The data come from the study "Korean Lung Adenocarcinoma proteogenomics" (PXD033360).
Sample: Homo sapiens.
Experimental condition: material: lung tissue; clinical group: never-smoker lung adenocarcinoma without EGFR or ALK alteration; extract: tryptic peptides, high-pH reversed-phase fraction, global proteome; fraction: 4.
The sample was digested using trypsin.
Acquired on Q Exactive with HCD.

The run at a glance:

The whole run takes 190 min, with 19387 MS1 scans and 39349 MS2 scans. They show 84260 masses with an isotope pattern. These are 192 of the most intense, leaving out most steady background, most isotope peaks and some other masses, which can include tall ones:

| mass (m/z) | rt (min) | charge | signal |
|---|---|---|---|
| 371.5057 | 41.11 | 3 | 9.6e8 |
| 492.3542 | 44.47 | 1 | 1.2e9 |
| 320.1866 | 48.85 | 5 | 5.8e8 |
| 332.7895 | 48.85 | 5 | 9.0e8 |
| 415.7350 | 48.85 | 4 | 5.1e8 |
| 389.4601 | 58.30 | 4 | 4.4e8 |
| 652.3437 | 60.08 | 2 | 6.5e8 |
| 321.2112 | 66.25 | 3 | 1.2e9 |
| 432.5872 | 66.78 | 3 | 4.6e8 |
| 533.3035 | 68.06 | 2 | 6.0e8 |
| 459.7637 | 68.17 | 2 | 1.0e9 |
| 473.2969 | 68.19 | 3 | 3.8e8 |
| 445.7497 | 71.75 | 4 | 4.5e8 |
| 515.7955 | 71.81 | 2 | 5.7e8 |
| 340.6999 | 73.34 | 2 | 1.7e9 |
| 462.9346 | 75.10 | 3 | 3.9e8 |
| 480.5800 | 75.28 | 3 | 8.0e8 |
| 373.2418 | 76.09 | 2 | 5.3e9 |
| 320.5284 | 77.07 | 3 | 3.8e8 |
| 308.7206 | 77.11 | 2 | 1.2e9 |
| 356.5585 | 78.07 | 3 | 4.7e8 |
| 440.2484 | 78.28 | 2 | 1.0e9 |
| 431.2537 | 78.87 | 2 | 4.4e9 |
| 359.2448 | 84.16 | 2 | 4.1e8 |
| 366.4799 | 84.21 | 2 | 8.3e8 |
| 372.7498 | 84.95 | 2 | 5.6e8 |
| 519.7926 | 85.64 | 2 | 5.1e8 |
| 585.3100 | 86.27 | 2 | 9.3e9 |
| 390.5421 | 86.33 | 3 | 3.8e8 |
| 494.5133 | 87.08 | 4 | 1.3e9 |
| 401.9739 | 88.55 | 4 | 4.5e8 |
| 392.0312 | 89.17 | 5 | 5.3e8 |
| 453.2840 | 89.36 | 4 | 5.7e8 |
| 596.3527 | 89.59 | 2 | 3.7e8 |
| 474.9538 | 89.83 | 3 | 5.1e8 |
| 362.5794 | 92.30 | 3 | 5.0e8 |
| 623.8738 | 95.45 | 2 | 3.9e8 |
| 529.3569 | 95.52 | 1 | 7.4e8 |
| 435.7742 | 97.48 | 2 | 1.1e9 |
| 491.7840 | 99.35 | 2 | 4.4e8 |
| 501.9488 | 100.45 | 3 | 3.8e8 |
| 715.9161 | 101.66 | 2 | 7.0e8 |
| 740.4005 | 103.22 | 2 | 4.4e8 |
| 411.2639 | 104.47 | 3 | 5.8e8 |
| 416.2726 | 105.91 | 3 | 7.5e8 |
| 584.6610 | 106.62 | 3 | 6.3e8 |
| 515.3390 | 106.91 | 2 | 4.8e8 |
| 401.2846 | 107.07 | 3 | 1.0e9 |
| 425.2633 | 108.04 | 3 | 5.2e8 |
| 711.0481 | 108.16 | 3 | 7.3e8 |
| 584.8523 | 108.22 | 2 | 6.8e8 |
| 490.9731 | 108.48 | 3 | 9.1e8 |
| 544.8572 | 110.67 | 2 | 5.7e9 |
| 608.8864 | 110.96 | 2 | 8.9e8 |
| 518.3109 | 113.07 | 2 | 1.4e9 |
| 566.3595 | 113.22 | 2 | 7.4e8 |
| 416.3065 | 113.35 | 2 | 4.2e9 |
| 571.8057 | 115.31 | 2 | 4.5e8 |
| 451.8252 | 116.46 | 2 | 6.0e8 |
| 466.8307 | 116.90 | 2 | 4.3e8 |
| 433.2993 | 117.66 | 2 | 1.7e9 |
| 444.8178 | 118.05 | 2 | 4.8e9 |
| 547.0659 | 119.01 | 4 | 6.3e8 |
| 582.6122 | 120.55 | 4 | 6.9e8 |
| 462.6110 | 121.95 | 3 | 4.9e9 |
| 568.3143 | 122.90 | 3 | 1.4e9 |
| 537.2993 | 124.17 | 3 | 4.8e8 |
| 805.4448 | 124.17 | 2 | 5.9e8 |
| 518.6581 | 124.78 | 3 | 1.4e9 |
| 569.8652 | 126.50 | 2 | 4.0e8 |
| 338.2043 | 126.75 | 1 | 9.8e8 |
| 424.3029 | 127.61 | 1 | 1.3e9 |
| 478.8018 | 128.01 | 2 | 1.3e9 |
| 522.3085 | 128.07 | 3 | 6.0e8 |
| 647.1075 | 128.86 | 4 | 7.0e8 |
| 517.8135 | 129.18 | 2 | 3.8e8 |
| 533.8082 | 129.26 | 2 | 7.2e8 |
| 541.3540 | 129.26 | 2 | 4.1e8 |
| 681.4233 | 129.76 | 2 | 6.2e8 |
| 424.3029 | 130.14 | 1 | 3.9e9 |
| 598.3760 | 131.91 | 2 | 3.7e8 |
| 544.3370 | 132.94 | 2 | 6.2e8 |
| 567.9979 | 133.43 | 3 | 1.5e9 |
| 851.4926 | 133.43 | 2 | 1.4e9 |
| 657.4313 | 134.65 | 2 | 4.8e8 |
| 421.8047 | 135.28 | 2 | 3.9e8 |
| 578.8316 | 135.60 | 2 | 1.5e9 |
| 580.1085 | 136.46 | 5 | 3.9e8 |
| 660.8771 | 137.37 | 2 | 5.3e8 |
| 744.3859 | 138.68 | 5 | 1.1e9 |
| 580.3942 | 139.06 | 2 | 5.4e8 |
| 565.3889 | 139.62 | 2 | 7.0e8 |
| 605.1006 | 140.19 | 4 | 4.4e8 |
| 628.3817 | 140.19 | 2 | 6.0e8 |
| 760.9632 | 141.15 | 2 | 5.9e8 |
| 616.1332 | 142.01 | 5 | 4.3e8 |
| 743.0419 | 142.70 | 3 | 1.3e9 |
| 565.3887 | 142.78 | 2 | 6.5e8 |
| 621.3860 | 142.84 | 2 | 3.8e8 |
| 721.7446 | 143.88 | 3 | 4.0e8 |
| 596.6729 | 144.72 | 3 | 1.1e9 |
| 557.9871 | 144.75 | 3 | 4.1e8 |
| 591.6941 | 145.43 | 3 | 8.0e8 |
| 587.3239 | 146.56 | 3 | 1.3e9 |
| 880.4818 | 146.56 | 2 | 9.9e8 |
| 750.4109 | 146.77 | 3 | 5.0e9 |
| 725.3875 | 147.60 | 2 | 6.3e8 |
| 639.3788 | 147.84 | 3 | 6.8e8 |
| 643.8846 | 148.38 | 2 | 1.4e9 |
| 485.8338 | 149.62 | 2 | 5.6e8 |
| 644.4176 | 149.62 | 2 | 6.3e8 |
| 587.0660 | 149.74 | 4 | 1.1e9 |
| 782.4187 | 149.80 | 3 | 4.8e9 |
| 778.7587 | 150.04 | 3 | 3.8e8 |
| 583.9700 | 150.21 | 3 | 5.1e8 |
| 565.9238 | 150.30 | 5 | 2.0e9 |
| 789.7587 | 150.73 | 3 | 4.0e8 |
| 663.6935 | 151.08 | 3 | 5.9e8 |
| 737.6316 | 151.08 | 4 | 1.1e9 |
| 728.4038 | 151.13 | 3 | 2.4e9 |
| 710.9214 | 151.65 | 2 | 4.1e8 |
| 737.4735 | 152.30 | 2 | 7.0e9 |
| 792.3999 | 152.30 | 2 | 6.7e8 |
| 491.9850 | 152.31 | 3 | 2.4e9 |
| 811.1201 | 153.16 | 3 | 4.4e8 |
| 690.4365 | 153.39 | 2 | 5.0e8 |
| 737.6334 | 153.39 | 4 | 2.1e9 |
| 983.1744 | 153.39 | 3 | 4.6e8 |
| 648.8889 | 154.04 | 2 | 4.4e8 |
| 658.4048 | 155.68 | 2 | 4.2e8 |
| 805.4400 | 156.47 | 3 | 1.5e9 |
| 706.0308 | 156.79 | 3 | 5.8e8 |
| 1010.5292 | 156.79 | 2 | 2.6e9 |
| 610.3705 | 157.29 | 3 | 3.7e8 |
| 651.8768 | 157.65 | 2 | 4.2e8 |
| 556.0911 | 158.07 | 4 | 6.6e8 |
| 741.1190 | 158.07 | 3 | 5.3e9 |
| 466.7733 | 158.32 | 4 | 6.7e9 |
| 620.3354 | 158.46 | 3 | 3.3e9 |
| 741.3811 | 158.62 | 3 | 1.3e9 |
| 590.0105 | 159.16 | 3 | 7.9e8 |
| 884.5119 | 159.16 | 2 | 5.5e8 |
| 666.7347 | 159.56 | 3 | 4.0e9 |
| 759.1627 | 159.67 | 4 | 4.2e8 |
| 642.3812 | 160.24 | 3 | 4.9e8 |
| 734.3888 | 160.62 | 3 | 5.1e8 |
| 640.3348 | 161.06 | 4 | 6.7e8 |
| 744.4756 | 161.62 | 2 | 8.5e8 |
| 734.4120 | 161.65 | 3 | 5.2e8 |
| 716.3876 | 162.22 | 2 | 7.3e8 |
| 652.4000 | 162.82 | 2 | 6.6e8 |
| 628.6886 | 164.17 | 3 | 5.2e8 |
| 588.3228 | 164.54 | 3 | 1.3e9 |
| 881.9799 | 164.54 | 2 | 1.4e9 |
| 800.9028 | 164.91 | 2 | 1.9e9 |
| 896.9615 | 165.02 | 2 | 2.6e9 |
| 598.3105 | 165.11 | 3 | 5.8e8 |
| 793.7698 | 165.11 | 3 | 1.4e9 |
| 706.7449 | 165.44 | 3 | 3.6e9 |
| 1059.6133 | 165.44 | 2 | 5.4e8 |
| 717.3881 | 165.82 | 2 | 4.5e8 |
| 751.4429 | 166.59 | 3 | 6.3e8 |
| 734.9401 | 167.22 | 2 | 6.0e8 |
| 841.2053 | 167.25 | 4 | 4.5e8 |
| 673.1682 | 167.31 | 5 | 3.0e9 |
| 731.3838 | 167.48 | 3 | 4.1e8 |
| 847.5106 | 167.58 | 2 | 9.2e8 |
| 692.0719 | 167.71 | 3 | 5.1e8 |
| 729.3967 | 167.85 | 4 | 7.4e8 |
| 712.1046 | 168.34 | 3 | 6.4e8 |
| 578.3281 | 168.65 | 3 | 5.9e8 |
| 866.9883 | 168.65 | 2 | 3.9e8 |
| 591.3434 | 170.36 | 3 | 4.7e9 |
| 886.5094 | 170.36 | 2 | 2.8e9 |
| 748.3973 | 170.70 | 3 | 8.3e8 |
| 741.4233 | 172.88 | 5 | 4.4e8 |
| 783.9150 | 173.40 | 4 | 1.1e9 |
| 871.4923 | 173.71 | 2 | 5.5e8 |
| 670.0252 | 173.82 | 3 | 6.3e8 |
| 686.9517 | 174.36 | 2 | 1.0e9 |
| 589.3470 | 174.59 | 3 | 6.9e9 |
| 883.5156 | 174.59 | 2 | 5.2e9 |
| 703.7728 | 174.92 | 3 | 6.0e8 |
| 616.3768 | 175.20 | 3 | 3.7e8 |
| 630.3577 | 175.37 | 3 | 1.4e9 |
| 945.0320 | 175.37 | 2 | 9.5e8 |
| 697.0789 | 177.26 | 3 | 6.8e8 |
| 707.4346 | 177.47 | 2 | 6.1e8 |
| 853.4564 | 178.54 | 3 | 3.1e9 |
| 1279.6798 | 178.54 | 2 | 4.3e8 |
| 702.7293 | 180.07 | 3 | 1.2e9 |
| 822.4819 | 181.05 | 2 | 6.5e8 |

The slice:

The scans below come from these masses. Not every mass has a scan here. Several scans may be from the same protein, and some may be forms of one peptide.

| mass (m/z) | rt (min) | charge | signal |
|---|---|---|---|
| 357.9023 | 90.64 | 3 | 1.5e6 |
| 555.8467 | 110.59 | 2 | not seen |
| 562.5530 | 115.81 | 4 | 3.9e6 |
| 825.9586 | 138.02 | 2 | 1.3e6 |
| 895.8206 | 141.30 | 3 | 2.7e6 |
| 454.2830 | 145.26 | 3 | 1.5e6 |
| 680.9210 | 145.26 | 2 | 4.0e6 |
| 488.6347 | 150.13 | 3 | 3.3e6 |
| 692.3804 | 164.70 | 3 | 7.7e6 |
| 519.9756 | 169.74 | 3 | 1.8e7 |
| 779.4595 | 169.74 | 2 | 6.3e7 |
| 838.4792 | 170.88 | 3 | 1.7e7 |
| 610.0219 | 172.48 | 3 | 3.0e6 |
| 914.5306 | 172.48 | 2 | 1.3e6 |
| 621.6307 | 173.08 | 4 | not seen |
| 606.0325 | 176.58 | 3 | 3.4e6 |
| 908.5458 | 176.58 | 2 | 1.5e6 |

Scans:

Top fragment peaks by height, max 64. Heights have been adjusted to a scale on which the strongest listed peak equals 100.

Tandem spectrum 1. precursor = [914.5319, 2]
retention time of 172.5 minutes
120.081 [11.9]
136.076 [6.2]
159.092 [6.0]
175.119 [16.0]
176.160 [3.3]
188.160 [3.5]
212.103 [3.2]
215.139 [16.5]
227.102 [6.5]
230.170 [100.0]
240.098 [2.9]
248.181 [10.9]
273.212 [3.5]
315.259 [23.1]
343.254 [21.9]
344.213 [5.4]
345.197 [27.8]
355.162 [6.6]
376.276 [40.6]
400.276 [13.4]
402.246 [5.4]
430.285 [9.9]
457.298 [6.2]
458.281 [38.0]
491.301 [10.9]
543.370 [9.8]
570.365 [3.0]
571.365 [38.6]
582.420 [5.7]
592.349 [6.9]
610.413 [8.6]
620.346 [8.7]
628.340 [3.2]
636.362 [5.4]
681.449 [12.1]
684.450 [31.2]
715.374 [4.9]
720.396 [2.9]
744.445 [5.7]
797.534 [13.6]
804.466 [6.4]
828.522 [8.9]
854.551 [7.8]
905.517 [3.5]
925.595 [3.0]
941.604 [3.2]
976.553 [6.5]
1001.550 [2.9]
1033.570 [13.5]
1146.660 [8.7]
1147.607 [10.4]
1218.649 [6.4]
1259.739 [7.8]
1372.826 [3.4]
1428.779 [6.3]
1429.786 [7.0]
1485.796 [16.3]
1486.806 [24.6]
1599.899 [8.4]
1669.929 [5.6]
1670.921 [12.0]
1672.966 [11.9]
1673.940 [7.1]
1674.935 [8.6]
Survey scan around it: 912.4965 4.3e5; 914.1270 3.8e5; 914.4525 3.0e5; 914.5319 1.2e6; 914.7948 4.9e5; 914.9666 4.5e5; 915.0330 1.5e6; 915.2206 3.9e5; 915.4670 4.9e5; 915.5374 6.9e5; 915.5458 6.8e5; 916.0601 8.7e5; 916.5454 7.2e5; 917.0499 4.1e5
Interpreted peaks:
  120.081 imm. F
  175.119 y1
  230.170 tag ion
  315.259 a1
  343.254 b1
  355.162 internal PEQ
  400.276 b2
  402.246 y3
  582.420 a4
  610.413 b4
  628.340 y5
  681.449 b5
  715.374 y6
  828.522 b6
  905.517 p-H2O^2
  941.604 b7
  1147.607 y10
  1218.649 y11
  1428.779 y13
  1429.786 y13 isotope
  1485.796 y14
  1486.806 y14 isotope
Assignment: (+229.16)-IGPLAFLTASPEQVR
Match probability: 99%

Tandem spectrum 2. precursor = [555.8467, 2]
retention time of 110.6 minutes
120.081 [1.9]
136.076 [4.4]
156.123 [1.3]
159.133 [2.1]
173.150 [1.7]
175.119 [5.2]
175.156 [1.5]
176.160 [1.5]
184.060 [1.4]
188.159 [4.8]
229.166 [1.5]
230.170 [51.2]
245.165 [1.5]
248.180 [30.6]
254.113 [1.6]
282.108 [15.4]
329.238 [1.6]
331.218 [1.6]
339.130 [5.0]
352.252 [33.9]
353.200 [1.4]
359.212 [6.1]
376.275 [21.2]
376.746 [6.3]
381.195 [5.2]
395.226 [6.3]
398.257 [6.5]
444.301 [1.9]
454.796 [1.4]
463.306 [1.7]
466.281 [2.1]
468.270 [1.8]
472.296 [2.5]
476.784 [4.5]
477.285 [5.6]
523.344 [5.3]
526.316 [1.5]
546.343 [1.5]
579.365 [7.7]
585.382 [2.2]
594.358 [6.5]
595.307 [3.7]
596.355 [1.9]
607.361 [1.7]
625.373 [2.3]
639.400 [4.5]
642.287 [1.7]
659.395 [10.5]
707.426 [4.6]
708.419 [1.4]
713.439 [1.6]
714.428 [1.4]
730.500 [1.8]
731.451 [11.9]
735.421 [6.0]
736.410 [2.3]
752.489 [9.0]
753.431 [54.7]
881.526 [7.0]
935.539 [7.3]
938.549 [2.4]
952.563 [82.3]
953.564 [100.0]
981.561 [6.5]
Interpreted peaks:
  175.119 y1
  230.170 tag ion
  331.218 a1
  359.212 b1
  376.746 y6^2
  444.301 a2
  472.296 b2
  526.316 y4
  585.382 b3
  639.400 y5
  752.489 y6
Assignment: (+229.16)-ELITLHR
Match probability: 85%

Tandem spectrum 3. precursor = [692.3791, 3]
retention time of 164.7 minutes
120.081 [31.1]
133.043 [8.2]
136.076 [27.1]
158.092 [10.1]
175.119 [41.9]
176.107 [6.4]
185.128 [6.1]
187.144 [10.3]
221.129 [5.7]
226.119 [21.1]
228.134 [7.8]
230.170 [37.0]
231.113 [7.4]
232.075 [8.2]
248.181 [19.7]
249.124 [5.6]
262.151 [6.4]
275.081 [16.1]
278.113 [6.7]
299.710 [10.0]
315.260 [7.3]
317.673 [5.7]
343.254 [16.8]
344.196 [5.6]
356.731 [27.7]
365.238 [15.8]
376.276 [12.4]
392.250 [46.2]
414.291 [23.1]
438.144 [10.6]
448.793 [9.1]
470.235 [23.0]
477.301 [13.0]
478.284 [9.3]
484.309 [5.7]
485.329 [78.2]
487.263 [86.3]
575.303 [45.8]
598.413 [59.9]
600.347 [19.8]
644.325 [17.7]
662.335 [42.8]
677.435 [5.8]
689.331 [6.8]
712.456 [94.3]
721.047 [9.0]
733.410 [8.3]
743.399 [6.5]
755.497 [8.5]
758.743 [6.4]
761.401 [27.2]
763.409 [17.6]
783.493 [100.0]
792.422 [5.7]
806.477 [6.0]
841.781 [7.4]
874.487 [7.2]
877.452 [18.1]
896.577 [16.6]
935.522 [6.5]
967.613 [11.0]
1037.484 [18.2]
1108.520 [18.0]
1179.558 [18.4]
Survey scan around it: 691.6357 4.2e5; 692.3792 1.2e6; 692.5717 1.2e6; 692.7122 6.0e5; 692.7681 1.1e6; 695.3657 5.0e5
Interpreted peaks:
  133.043 imm. C(cam)
  136.076 imm. Y
  158.092 y1-NH3
  175.119 y1
  185.128 internal AL
  226.119 internal PQ
  228.134 internal LN
  230.170 tag ion
  232.075 internal AC(+57.02)
  262.151 y2
  275.081 internal C(+57.02)N
  278.113 internal NY
  315.260 a1
  343.254 b1
  414.291 b2
  438.144 internal C(+57.02)NY
  470.235 y4-NH3
  485.329 b3
  487.263 y4
  598.413 b4
  600.347 y5
  712.456 b5
  755.497 a6
  763.409 y6
  783.493 b6
  877.452 y7
  896.577 b7
  967.613 b8
  1037.484 y8
  1108.520 y9
  1179.558 y10
Assignment: (+229.16)-IAALNALAAC(+57.02)NYLPQSR
Match probability: 99%

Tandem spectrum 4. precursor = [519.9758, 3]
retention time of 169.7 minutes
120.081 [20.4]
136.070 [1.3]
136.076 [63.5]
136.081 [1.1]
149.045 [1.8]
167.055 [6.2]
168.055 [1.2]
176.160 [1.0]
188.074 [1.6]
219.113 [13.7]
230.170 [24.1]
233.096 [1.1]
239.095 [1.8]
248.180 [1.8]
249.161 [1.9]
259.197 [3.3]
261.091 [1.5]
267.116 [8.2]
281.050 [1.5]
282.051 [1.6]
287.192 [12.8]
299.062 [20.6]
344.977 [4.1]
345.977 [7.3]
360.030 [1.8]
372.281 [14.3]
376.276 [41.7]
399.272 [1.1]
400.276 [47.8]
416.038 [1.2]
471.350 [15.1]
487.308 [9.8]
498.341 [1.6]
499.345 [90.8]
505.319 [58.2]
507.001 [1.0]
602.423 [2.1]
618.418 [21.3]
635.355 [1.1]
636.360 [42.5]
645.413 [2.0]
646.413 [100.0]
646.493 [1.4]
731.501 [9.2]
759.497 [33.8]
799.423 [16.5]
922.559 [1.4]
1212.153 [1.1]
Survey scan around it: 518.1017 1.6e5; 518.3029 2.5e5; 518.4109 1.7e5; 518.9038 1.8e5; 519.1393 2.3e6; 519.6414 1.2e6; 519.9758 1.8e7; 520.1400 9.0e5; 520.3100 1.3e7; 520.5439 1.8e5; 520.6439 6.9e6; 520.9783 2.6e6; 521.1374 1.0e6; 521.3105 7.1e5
Interpreted peaks:
  120.081 imm. F
  136.076 imm. Y
  230.170 tag ion
  233.096 internal ME-CO
  259.197 a1
  261.091 internal ME
  287.192 b1
  372.281 a2
  376.276 y1
  400.276 b2
  471.350 a3
  487.308 y2-H2O
  499.345 b3
  505.319 y2
  618.418 a4
  636.360 y3
  646.413 b4
  731.501 a5
  759.497 b5
  799.423 y4
  922.559 b6
Assignment: (+229.16)-GLVFLYMEK(+229.16)
Match probability: 99%

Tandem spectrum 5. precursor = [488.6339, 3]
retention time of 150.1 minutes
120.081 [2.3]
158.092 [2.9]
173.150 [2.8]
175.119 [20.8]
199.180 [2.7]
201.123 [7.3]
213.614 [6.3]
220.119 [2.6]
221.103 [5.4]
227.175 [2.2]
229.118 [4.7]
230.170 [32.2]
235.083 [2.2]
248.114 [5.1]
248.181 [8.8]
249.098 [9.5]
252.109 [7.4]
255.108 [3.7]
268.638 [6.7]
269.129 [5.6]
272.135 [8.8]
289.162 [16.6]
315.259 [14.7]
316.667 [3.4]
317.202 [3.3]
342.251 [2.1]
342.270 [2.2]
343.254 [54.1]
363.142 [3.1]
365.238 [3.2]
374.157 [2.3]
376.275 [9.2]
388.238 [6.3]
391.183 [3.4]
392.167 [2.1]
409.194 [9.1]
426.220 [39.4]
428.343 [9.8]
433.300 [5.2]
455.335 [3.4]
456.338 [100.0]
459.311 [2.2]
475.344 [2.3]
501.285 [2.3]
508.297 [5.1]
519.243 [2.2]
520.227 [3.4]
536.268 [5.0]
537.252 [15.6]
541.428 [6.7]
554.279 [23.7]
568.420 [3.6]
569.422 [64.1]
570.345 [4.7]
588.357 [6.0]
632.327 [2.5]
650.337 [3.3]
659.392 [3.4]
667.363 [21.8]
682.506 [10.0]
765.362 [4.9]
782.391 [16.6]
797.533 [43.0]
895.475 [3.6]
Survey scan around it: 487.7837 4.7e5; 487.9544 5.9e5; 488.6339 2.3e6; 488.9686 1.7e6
Interpreted peaks:
  158.092 y1-NH3
  175.119 y1
  199.180 internal LL-CO
  201.123 internal LD-CO
  213.614 y3^2
  227.175 internal LL
  229.118 internal LD
  230.170 tag ion
  252.109 internal HN
  269.129 y4-NH3^2
  272.135 y2-NH3
  289.162 y2
  315.259 a1
  343.254 b1
  409.194 y3-NH3
  426.220 y3
  428.343 a2
  456.338 b2
  536.268 y4-H2O
  537.252 y4-NH3
  541.428 a3
  554.279 y4
  569.422 b3
  650.337 y5-NH3
  667.363 y5
  682.506 b4
  765.362 y6-NH3
  782.391 y6
  797.533 b5
  895.475 y7
Assignment: (+229.16)-LLLLDLQHNR
Match probability: 99%

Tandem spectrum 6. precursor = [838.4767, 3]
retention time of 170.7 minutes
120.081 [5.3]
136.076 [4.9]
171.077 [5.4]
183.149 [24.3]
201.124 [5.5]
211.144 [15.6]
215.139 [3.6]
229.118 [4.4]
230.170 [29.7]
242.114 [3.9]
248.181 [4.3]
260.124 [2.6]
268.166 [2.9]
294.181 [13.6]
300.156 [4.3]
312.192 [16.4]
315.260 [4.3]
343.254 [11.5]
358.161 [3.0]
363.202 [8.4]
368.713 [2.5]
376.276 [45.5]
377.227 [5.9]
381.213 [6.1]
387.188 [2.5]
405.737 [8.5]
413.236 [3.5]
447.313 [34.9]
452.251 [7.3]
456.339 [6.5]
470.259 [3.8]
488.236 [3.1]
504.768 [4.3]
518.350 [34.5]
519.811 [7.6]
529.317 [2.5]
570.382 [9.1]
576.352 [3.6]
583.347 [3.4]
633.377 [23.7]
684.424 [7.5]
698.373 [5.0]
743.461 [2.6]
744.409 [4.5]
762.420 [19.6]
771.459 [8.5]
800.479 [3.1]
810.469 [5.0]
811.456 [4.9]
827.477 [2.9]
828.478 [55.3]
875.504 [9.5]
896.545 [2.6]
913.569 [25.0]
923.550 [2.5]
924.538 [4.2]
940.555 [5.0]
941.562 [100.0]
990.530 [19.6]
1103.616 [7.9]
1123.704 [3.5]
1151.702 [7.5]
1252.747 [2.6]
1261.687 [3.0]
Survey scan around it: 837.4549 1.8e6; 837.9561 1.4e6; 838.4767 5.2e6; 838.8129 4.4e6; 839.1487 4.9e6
Interpreted peaks:
  183.149 internal LP-CO
  201.124 internal ID-CO
  211.144 internal LP
  215.139 internal IT
  229.118 internal ID
  230.170 tag ion
  242.114 internal TSA-H2O
  260.124 internal TSA
  268.166 internal GLP
  294.181 internal PIT-H2O
  300.156 internal AID
  312.192 internal PIT
  315.260 a1
  343.254 b1
  358.161 internal DLE
  376.276 y1
  387.188 internal SAID
  447.313 y2
  456.339 b2
  470.259 internal PITSA
  518.350 y3
  570.382 b3
  583.347 internal PITSAI
  633.377 y4
  684.424 b4
  743.461 a5
  744.409 y5-H2O
  762.420 y5
  771.459 b5
  800.479 a6
  810.469 b6-H2O
  811.456 b6-NH3
  828.478 b6
  875.504 y6
  913.569 a7
  923.550 b7-H2O
  924.538 b7-NH3
  941.562 b7
  990.530 y7
  1103.616 y8
  1123.704 a9
  1151.702 b9
  1252.747 b10
  1261.687 y10
Assignment: (+229.16)-ILNNSGLPITSAIDLEDAAK(+229.16)
Match probability: 99%

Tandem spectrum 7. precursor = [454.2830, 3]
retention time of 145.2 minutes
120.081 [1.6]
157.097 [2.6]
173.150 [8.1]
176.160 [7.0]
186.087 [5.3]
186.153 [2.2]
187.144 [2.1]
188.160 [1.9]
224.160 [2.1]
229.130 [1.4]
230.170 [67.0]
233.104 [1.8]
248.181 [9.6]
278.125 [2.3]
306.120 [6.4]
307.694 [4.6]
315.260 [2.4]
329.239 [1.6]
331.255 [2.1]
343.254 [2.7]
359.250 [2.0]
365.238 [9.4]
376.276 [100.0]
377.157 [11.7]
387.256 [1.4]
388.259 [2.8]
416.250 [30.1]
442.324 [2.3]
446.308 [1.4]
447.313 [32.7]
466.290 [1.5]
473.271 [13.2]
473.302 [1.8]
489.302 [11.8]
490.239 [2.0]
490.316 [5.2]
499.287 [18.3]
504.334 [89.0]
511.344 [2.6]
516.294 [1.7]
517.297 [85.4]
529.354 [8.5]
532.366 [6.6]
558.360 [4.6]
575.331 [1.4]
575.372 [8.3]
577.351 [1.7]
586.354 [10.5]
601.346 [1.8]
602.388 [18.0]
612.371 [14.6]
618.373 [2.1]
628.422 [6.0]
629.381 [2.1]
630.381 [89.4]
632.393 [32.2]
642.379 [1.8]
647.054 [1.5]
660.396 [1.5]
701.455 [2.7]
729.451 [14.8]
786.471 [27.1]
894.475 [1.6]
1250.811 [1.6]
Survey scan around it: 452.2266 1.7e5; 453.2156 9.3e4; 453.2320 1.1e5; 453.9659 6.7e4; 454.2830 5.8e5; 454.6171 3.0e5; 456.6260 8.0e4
Interpreted peaks:
  157.097 internal VG
  186.087 internal GAG
  224.160 y2^2
  230.170 tag ion
  359.250 y1-NH3
  376.276 y1
  388.259 a1
  416.250 b1
  447.313 y2
  473.302 y8^2
  489.302 a2
  499.287 b2-H2O
  504.334 y3
  517.297 b2
  575.372 y4
  602.388 a3
  612.371 b3-H2O
  630.381 b3
  632.393 y5
  701.455 a4
  729.451 b4
  786.471 b5
Assignment: (+229.16)-WTLVGAGAK(+229.16)
Match probability: 99%

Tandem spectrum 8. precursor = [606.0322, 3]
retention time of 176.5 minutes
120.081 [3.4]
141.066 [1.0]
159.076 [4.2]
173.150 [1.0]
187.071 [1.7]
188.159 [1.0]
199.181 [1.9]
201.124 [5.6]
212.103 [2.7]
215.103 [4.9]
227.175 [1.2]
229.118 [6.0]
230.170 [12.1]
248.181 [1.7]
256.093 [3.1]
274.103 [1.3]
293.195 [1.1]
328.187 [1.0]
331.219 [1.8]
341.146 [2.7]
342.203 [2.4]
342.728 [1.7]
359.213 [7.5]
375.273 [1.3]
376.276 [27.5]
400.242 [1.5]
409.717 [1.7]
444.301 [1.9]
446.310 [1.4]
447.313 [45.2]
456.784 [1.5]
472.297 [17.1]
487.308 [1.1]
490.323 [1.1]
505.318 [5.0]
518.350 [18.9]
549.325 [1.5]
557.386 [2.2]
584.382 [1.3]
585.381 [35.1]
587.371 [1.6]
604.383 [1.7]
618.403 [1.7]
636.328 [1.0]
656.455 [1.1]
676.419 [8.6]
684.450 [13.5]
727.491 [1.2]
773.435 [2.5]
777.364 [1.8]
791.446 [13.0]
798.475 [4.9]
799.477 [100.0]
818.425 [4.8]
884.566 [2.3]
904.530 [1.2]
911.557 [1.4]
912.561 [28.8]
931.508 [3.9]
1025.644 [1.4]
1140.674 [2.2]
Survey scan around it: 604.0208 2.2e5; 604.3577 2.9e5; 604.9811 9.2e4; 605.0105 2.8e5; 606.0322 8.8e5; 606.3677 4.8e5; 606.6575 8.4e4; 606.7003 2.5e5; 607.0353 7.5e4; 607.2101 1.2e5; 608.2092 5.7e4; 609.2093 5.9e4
Interpreted peaks:
  141.066 internal AS-H2O
  159.076 internal AS
  187.071 internal DA
  199.181 internal LL-CO
  201.124 internal DL-CO
  215.103 internal VD
  227.175 internal LL
  229.118 internal DL
  230.170 tag ion
  256.093 internal DAS-H2O
  274.103 internal DAS
  328.187 internal LVD
  331.219 a1
  342.203 internal DLI
  359.213 b1
  376.276 y1
  444.301 a2
  447.313 y2
  472.297 b2
  518.350 y3
  557.386 a3
  585.381 b3
  587.371 y4-H2O
  656.455 a4
  676.419 y5
  684.450 b4
  773.435 y6-H2O
  791.446 y6
  799.477 b5
  884.566 a6
  904.530 y7
  912.561 b6
  1025.644 b7
  1140.674 b8
Assignment: (+229.16)-ELLVDLIDASAAK(+229.16)
Match probability: 99%

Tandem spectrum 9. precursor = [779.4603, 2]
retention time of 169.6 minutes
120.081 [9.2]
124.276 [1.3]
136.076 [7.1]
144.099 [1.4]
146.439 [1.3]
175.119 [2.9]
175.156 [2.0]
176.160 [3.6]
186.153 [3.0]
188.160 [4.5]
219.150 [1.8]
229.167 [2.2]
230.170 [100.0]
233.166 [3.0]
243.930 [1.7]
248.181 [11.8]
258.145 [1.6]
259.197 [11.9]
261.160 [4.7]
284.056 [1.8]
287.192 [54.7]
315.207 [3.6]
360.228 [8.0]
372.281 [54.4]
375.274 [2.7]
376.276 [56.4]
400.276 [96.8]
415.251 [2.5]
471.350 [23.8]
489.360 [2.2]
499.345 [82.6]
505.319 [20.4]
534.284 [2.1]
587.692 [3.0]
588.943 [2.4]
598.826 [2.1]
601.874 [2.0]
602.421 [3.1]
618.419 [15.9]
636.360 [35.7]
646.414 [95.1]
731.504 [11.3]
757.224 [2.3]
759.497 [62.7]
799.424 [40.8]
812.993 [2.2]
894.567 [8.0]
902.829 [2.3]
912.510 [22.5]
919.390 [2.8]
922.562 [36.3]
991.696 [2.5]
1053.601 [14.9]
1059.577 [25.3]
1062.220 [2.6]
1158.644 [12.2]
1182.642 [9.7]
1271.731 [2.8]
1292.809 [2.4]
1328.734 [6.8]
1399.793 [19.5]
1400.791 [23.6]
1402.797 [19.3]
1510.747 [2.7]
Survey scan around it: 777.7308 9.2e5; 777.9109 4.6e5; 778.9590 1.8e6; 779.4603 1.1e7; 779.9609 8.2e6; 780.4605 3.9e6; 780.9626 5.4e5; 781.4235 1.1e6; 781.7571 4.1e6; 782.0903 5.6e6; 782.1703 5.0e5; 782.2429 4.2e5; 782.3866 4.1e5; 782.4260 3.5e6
The same neutral mass as scan 4, in a different charge state and at about the same time. Shared peaks include that scan's b3, b4, b5, b6, y1, y2, y3 and y4.
Interpreted peaks:
  120.081 imm. F
  136.076 imm. Y
  230.170 tag ion
  233.166 internal FL-CO
  259.197 a1
  261.160 internal FL
  287.192 b1
  360.228 internal LVF
  372.281 a2
  376.276 y1
  400.276 b2
  471.350 a3
  499.345 b3
  505.319 y2
  618.419 a4
  636.360 y3
  646.414 b4
  731.504 a5
  759.497 b5
  799.424 y4
  894.567 a6
  912.510 y5
  922.562 b6
  1053.601 b7
  1059.577 y6
  1158.644 y7
  1182.642 b8
  1271.731 y8
Assignment: (+229.16)-GLVFLYMEK(+229.16)
Match probability: 99%

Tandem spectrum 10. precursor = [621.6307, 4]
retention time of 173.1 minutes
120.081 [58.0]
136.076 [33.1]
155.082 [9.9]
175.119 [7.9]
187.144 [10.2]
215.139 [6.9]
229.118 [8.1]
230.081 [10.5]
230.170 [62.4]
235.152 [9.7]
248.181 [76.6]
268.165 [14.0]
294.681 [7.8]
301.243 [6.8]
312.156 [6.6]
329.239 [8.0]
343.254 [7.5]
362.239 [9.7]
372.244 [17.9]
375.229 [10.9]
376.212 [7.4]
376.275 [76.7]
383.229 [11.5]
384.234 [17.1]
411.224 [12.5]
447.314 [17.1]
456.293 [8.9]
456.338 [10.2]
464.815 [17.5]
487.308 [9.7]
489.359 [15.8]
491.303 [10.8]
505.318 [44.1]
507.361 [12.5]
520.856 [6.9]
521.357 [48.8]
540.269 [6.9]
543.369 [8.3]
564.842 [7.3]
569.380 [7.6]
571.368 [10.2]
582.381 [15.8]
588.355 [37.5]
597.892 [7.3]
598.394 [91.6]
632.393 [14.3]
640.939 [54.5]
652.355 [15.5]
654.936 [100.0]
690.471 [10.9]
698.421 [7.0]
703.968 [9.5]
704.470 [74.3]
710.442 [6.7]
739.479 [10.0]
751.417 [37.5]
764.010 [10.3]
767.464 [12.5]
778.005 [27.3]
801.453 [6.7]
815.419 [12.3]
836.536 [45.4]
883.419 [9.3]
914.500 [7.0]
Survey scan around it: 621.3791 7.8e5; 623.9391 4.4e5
Interpreted peaks:
  120.081 imm. F
  136.076 imm. Y
  155.082 internal PG
  230.170 tag ion
  268.165 internal LPG
  301.243 a1
  329.239 b1
  376.275 y1
  464.815 b4^2
  487.308 y2-H2O
  505.318 y2
  521.357 b5^2
  543.369 a3
  571.368 b3
  588.355 y3-CH4SO
  598.394 b7^2
  652.355 y3
  654.936 b8^2
  704.470 b9^2
  751.417 y4-CH4SO
  778.005 b10^2
  815.419 y4
Assignment: (+229.16)-VLEK(+229.16)LPGLVFLYM(+15.99)EK(+229.16) at M+1
Match probability: 99%

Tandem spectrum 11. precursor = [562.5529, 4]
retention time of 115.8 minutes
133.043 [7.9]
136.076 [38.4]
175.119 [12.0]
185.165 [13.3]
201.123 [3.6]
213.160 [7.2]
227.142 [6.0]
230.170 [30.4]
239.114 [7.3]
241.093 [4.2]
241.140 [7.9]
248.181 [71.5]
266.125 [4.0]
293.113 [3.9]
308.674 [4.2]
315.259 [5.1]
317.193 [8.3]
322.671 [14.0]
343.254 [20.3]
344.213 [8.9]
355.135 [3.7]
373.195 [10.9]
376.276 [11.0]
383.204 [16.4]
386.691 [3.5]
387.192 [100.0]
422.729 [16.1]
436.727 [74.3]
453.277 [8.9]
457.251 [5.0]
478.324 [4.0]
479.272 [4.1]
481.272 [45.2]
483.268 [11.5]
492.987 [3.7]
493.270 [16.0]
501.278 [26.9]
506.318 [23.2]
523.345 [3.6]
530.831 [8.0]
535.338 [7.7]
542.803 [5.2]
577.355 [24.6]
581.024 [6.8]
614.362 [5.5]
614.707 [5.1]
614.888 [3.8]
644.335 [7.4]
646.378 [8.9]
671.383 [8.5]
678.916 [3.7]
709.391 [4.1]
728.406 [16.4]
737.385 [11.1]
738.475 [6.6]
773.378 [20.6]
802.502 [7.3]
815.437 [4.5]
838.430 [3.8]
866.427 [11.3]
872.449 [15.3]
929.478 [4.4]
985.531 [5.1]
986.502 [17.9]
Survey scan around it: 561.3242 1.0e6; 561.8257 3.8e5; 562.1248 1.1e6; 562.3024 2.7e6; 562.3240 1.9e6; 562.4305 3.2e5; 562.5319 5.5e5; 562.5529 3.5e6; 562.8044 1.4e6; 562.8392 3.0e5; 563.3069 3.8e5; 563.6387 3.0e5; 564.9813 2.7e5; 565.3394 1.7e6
Interpreted peaks:
  136.076 imm. Y
  175.119 y1
  185.165 internal VL-CO
  213.160 internal VL
  230.170 tag ion
  241.140 b2^2
  293.113 internal YE
  317.193 y3
  322.671 b3^2
  344.213 b1
  387.192 b4^2
  436.727 b5^2
  453.277 a2
  481.272 b2
  493.270 b6^2
  501.278 y5-CH4SO
  542.803 b7^2
  614.362 y6-CH4SO
  644.335 b3
  671.383 y7-CH4SO
  728.406 y8-CH4SO
  773.378 b4
  815.437 y9-CH4SO
  872.449 b5
  929.478 y11-CH4SO
  985.531 b6
  986.502 y12-CH4SO
Assignment: (+229.16)-NHYEVLVLGGGSGGITM(+15.99)AAR
Match probability: 90%

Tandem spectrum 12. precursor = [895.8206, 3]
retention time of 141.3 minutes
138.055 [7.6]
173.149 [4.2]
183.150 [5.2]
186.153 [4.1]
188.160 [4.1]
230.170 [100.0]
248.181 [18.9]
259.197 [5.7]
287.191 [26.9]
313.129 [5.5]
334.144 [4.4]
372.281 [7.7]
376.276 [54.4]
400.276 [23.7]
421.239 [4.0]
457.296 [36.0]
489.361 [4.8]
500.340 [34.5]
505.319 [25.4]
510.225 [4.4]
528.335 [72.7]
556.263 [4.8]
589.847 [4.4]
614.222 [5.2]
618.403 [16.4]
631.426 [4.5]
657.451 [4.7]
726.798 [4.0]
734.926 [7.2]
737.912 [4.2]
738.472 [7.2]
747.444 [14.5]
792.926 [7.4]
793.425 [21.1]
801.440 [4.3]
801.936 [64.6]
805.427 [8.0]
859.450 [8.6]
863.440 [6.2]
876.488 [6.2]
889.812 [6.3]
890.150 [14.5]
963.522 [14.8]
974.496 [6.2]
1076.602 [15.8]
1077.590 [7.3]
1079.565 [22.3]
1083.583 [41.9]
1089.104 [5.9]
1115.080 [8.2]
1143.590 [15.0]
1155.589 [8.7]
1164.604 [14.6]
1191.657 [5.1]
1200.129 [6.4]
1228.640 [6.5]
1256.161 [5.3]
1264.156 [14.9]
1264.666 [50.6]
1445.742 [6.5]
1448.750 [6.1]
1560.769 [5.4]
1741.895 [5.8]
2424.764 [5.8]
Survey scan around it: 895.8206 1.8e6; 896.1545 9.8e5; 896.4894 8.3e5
Interpreted peaks:
  230.170 tag ion
  259.197 a1
  287.191 b1
  372.281 a2
  376.276 y1
  400.276 b2
  457.296 b3
  500.340 a4
  505.319 y2
  528.335 b4
  556.263 internal PLTED
  618.403 y3
  737.912 y10^2
  738.472 b6
  747.444 y4
  792.926 y11-H2O^2
  793.425 y11-NH3^2
  801.936 y11^2
  805.427 b13^2
  859.450 y12^2
  876.488 y5
  889.812 p-H2O^3
  890.150 p-NH3^3
  963.522 y6
  974.496 y14^2
  1076.602 y7
  1079.565 y16^2
  1083.583 b9
  1115.080 y17^2
  1143.590 y18^2
  1155.589 b19^2
  1200.129 y19^2
Assignment: (+229.16)-GLGAPLTEDQQNRLSEEIEK(+229.16)
Match probability: 99%

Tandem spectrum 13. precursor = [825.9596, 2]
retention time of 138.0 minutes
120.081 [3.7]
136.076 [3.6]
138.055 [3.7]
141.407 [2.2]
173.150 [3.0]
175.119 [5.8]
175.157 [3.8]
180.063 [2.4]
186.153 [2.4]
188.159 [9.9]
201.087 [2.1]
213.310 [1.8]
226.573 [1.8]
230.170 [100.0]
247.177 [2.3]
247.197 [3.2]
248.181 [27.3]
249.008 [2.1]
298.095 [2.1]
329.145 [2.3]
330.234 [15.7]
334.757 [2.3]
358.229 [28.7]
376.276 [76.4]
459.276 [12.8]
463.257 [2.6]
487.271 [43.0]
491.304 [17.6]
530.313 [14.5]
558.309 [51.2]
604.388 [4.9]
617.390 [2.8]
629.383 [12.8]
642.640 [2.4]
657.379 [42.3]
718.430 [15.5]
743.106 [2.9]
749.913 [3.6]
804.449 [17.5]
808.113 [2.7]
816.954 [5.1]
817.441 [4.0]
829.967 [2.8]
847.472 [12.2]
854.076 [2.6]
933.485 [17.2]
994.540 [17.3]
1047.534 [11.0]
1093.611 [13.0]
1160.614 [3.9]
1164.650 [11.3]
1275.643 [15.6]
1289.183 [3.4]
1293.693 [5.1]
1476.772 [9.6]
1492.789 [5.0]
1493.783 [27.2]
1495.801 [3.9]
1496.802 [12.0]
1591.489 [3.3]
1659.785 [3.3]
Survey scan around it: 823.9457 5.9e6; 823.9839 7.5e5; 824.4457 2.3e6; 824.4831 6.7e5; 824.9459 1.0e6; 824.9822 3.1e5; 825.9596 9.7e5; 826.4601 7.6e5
Interpreted peaks:
  120.081 imm. F
  201.087 internal EA
  230.170 tag ion
  330.234 a1
  358.229 b1
  376.276 y1
  459.276 a2
  487.271 b2
  491.304 y2
  530.313 a3
  558.309 b3
  604.388 y3
  629.383 a4
  657.379 b4
  718.430 y4
  804.449 b5
  816.954 p-H2O^2
  817.441 p-NH3^2
  847.472 y5
  933.485 b6
  994.540 y6
  1047.534 b7
  1093.611 y7
  1160.614 b8
  1164.650 y8
  1275.643 b9
  1293.693 y9
Assignment: (+229.16)-QEAVFENLDK(+229.16)
Match probability: 99%

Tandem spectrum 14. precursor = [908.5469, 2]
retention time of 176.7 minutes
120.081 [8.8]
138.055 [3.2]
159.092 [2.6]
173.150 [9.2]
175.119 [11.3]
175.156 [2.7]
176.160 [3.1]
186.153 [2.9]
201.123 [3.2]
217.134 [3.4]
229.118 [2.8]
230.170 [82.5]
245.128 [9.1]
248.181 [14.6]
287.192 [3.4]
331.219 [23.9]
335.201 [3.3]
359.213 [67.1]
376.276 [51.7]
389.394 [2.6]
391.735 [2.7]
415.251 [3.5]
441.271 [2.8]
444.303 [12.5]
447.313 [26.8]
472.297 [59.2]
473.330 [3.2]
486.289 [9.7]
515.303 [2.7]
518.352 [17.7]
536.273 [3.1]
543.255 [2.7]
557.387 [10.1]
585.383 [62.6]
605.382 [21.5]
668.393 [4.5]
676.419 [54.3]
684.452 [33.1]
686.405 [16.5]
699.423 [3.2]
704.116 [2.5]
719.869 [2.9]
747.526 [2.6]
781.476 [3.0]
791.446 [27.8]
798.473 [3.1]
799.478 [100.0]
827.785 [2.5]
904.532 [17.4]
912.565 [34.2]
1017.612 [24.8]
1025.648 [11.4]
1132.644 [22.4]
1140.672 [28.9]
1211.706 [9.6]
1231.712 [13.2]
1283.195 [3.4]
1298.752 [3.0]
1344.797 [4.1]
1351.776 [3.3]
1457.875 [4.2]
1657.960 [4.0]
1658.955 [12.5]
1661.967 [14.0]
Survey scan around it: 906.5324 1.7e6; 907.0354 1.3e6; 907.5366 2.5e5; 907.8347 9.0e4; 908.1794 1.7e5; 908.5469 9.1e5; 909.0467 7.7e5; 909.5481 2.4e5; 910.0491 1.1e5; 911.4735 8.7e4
The same neutral mass as scan 8, in a different charge state and at about the same time. Recurring here: scan 8's b7, b8, y1, y2, y3, y5, y6 and y7.
Interpreted peaks:
  201.123 internal DL-CO
  229.118 internal DL
  230.170 tag ion
  331.219 a1
  359.213 b1
  376.276 y1
  441.271 internal LLVD
  444.303 a2
  447.313 y2
  472.297 b2
  518.352 y3
  557.387 a3
  585.383 b3
  605.382 y4
  676.419 y5
  684.452 b4
  791.446 y6
  799.478 b5
  904.532 y7
  912.565 b6
  1017.612 y8
  1025.648 b7
  1132.644 y9
  1140.672 b8
  1211.706 b9
  1231.712 y10
  1298.752 b10
  1344.797 y11
  1351.776 b11-H2O
  1457.875 y12
Assignment: (+229.16)-ELLVDLIDASAAK(+229.16)
Match probability: 99%

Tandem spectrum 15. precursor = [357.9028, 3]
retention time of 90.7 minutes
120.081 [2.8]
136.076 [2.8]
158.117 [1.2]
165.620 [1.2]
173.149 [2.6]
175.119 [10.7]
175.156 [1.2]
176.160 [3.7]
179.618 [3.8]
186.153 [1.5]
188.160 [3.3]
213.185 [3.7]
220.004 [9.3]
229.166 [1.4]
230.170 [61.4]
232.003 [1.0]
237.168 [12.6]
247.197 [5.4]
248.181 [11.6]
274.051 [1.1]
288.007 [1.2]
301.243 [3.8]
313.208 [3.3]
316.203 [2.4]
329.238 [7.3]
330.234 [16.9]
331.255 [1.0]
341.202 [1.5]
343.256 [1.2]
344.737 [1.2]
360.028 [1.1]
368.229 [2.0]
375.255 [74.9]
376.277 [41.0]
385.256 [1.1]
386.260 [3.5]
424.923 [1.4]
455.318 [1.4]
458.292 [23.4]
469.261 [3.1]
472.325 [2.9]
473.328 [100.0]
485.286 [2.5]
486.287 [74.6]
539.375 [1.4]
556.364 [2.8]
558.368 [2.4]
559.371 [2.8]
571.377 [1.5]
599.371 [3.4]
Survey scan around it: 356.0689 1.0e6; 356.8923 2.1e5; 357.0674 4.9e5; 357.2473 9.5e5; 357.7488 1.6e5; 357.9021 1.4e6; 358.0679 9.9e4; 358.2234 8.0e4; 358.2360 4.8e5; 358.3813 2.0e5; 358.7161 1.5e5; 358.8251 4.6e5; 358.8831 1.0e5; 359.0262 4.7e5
Interpreted peaks:
  230.170 tag ion
  237.168 y2^2
  330.234 a2
  376.277 y1
  455.318 y2-H2O
  458.292 a4
  473.328 y2
  486.287 b4
  571.377 a5
  599.371 b5
Assignment: (+229.16)-GAAGLPK(+229.16)
Match probability: 75%

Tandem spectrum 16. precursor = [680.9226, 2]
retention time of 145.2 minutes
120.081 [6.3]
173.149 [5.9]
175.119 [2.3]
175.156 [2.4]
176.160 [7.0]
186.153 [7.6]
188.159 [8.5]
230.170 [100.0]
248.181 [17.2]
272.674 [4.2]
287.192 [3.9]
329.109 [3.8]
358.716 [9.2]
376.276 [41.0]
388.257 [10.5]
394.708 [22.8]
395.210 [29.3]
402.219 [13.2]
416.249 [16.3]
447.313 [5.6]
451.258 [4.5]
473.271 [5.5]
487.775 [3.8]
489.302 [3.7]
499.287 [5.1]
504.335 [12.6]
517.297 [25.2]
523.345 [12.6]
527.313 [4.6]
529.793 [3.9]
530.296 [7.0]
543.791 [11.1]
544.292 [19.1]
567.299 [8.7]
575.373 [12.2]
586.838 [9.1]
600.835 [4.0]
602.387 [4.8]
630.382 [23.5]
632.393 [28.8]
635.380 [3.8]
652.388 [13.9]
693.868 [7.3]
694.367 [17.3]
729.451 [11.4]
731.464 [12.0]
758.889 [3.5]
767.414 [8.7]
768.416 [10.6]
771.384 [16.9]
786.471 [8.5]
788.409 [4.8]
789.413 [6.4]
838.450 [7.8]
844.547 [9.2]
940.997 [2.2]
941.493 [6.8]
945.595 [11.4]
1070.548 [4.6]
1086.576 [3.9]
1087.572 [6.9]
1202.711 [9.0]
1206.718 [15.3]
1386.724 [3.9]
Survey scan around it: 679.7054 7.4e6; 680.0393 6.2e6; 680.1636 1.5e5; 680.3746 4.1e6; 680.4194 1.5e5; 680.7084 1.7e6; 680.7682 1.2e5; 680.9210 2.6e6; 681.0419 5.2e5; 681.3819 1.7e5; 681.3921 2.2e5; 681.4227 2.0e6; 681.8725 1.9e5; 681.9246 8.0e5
Same neutral mass as scan 7, at another charge and at about the same time. Recurring here: that scan's b3, b4, b5, y1, y2, y3, y4 and y5.
Interpreted peaks:
  230.170 tag ion
  376.276 y1
  388.257 a1
  416.249 b1
  447.313 y2
  489.302 a2
  499.287 b2-H2O
  504.335 y3
  517.297 b2
  575.373 y4
  602.387 a3
  630.382 b3
  632.393 y5
  729.451 b4
  731.464 y6
  786.471 b5
  844.547 y7
  945.595 y8
Assignment: (+229.16)-WTLVGAGAK(+229.16)
Match probability: 99%

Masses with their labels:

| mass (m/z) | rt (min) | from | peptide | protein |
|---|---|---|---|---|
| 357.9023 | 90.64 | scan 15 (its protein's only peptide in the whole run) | (+229.16)-GAAGLPK(+229.16) (uncertain) | UNCX, if the peptide is right (rests on one peptide) |
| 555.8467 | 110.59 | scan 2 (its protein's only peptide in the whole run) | (+229.16)-ELITLHR | KNTC1 (rests on one peptide) |
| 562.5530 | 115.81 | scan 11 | (+229.16)-NHYEVLVLGGGSGGITM(+15.99)AAR | SQOR |
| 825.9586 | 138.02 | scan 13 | (+229.16)-QEAVFENLDK(+229.16) | SQOR |
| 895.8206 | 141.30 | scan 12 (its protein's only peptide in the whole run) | (+229.16)-GLGAPLTEDQQNRLSEEIEK(+229.16) | TRIOBP (rests on one peptide) |
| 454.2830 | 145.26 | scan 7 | (+229.16)-WTLVGAGAK(+229.16) | SQOR |
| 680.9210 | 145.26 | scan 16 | (+229.16)-WTLVGAGAK(+229.16) | SQOR |
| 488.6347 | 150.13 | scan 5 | (+229.16)-LLLLDLQHNR | PRELP |
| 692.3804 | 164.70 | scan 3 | (+229.16)-IAALNALAAC(+57.02)NYLPQSR | TRRAP |
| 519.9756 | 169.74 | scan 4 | (+229.16)-GLVFLYMEK(+229.16) | PRELP |
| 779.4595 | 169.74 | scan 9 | (+229.16)-GLVFLYMEK(+229.16) | PRELP |
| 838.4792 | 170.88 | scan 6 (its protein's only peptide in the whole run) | (+229.16)-ILNNSGLPITSAIDLEDAAK(+229.16) | SUCLG2 (rests on one peptide) |
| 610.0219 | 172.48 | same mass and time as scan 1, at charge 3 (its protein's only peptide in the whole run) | (+229.16)-IGPLAFLTASPEQVR | FBH1 (rests on one peptide) |
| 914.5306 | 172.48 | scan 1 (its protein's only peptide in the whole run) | (+229.16)-IGPLAFLTASPEQVR | FBH1 (rests on one peptide) |
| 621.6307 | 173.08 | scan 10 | (+229.16)-VLEK(+229.16)LPGLVFLYM(+15.99)EK(+229.16) at M+1 | PRELP |
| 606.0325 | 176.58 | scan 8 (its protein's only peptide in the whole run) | (+229.16)-ELLVDLIDASAAK(+229.16) | PLXND1 (rests on one peptide) |
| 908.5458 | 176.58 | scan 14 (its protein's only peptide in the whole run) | (+229.16)-ELLVDLIDASAAK(+229.16) | PLXND1 (rests on one peptide) |

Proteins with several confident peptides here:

- Scans 4, 5, 9 and 10: 3 peptides of Prolargin (PRELP, P51888). These scans cover residues 145-159 and 197-206 of its 382 residues.
- Scans 7, 11, 13 and 16: 3 peptides of Sulfide:quinone oxidoreductase, mitochondrial (SQOR, Q9Y6N5). These scans cover residues 42-61, 86-94 and 271-280 of its 450 residues.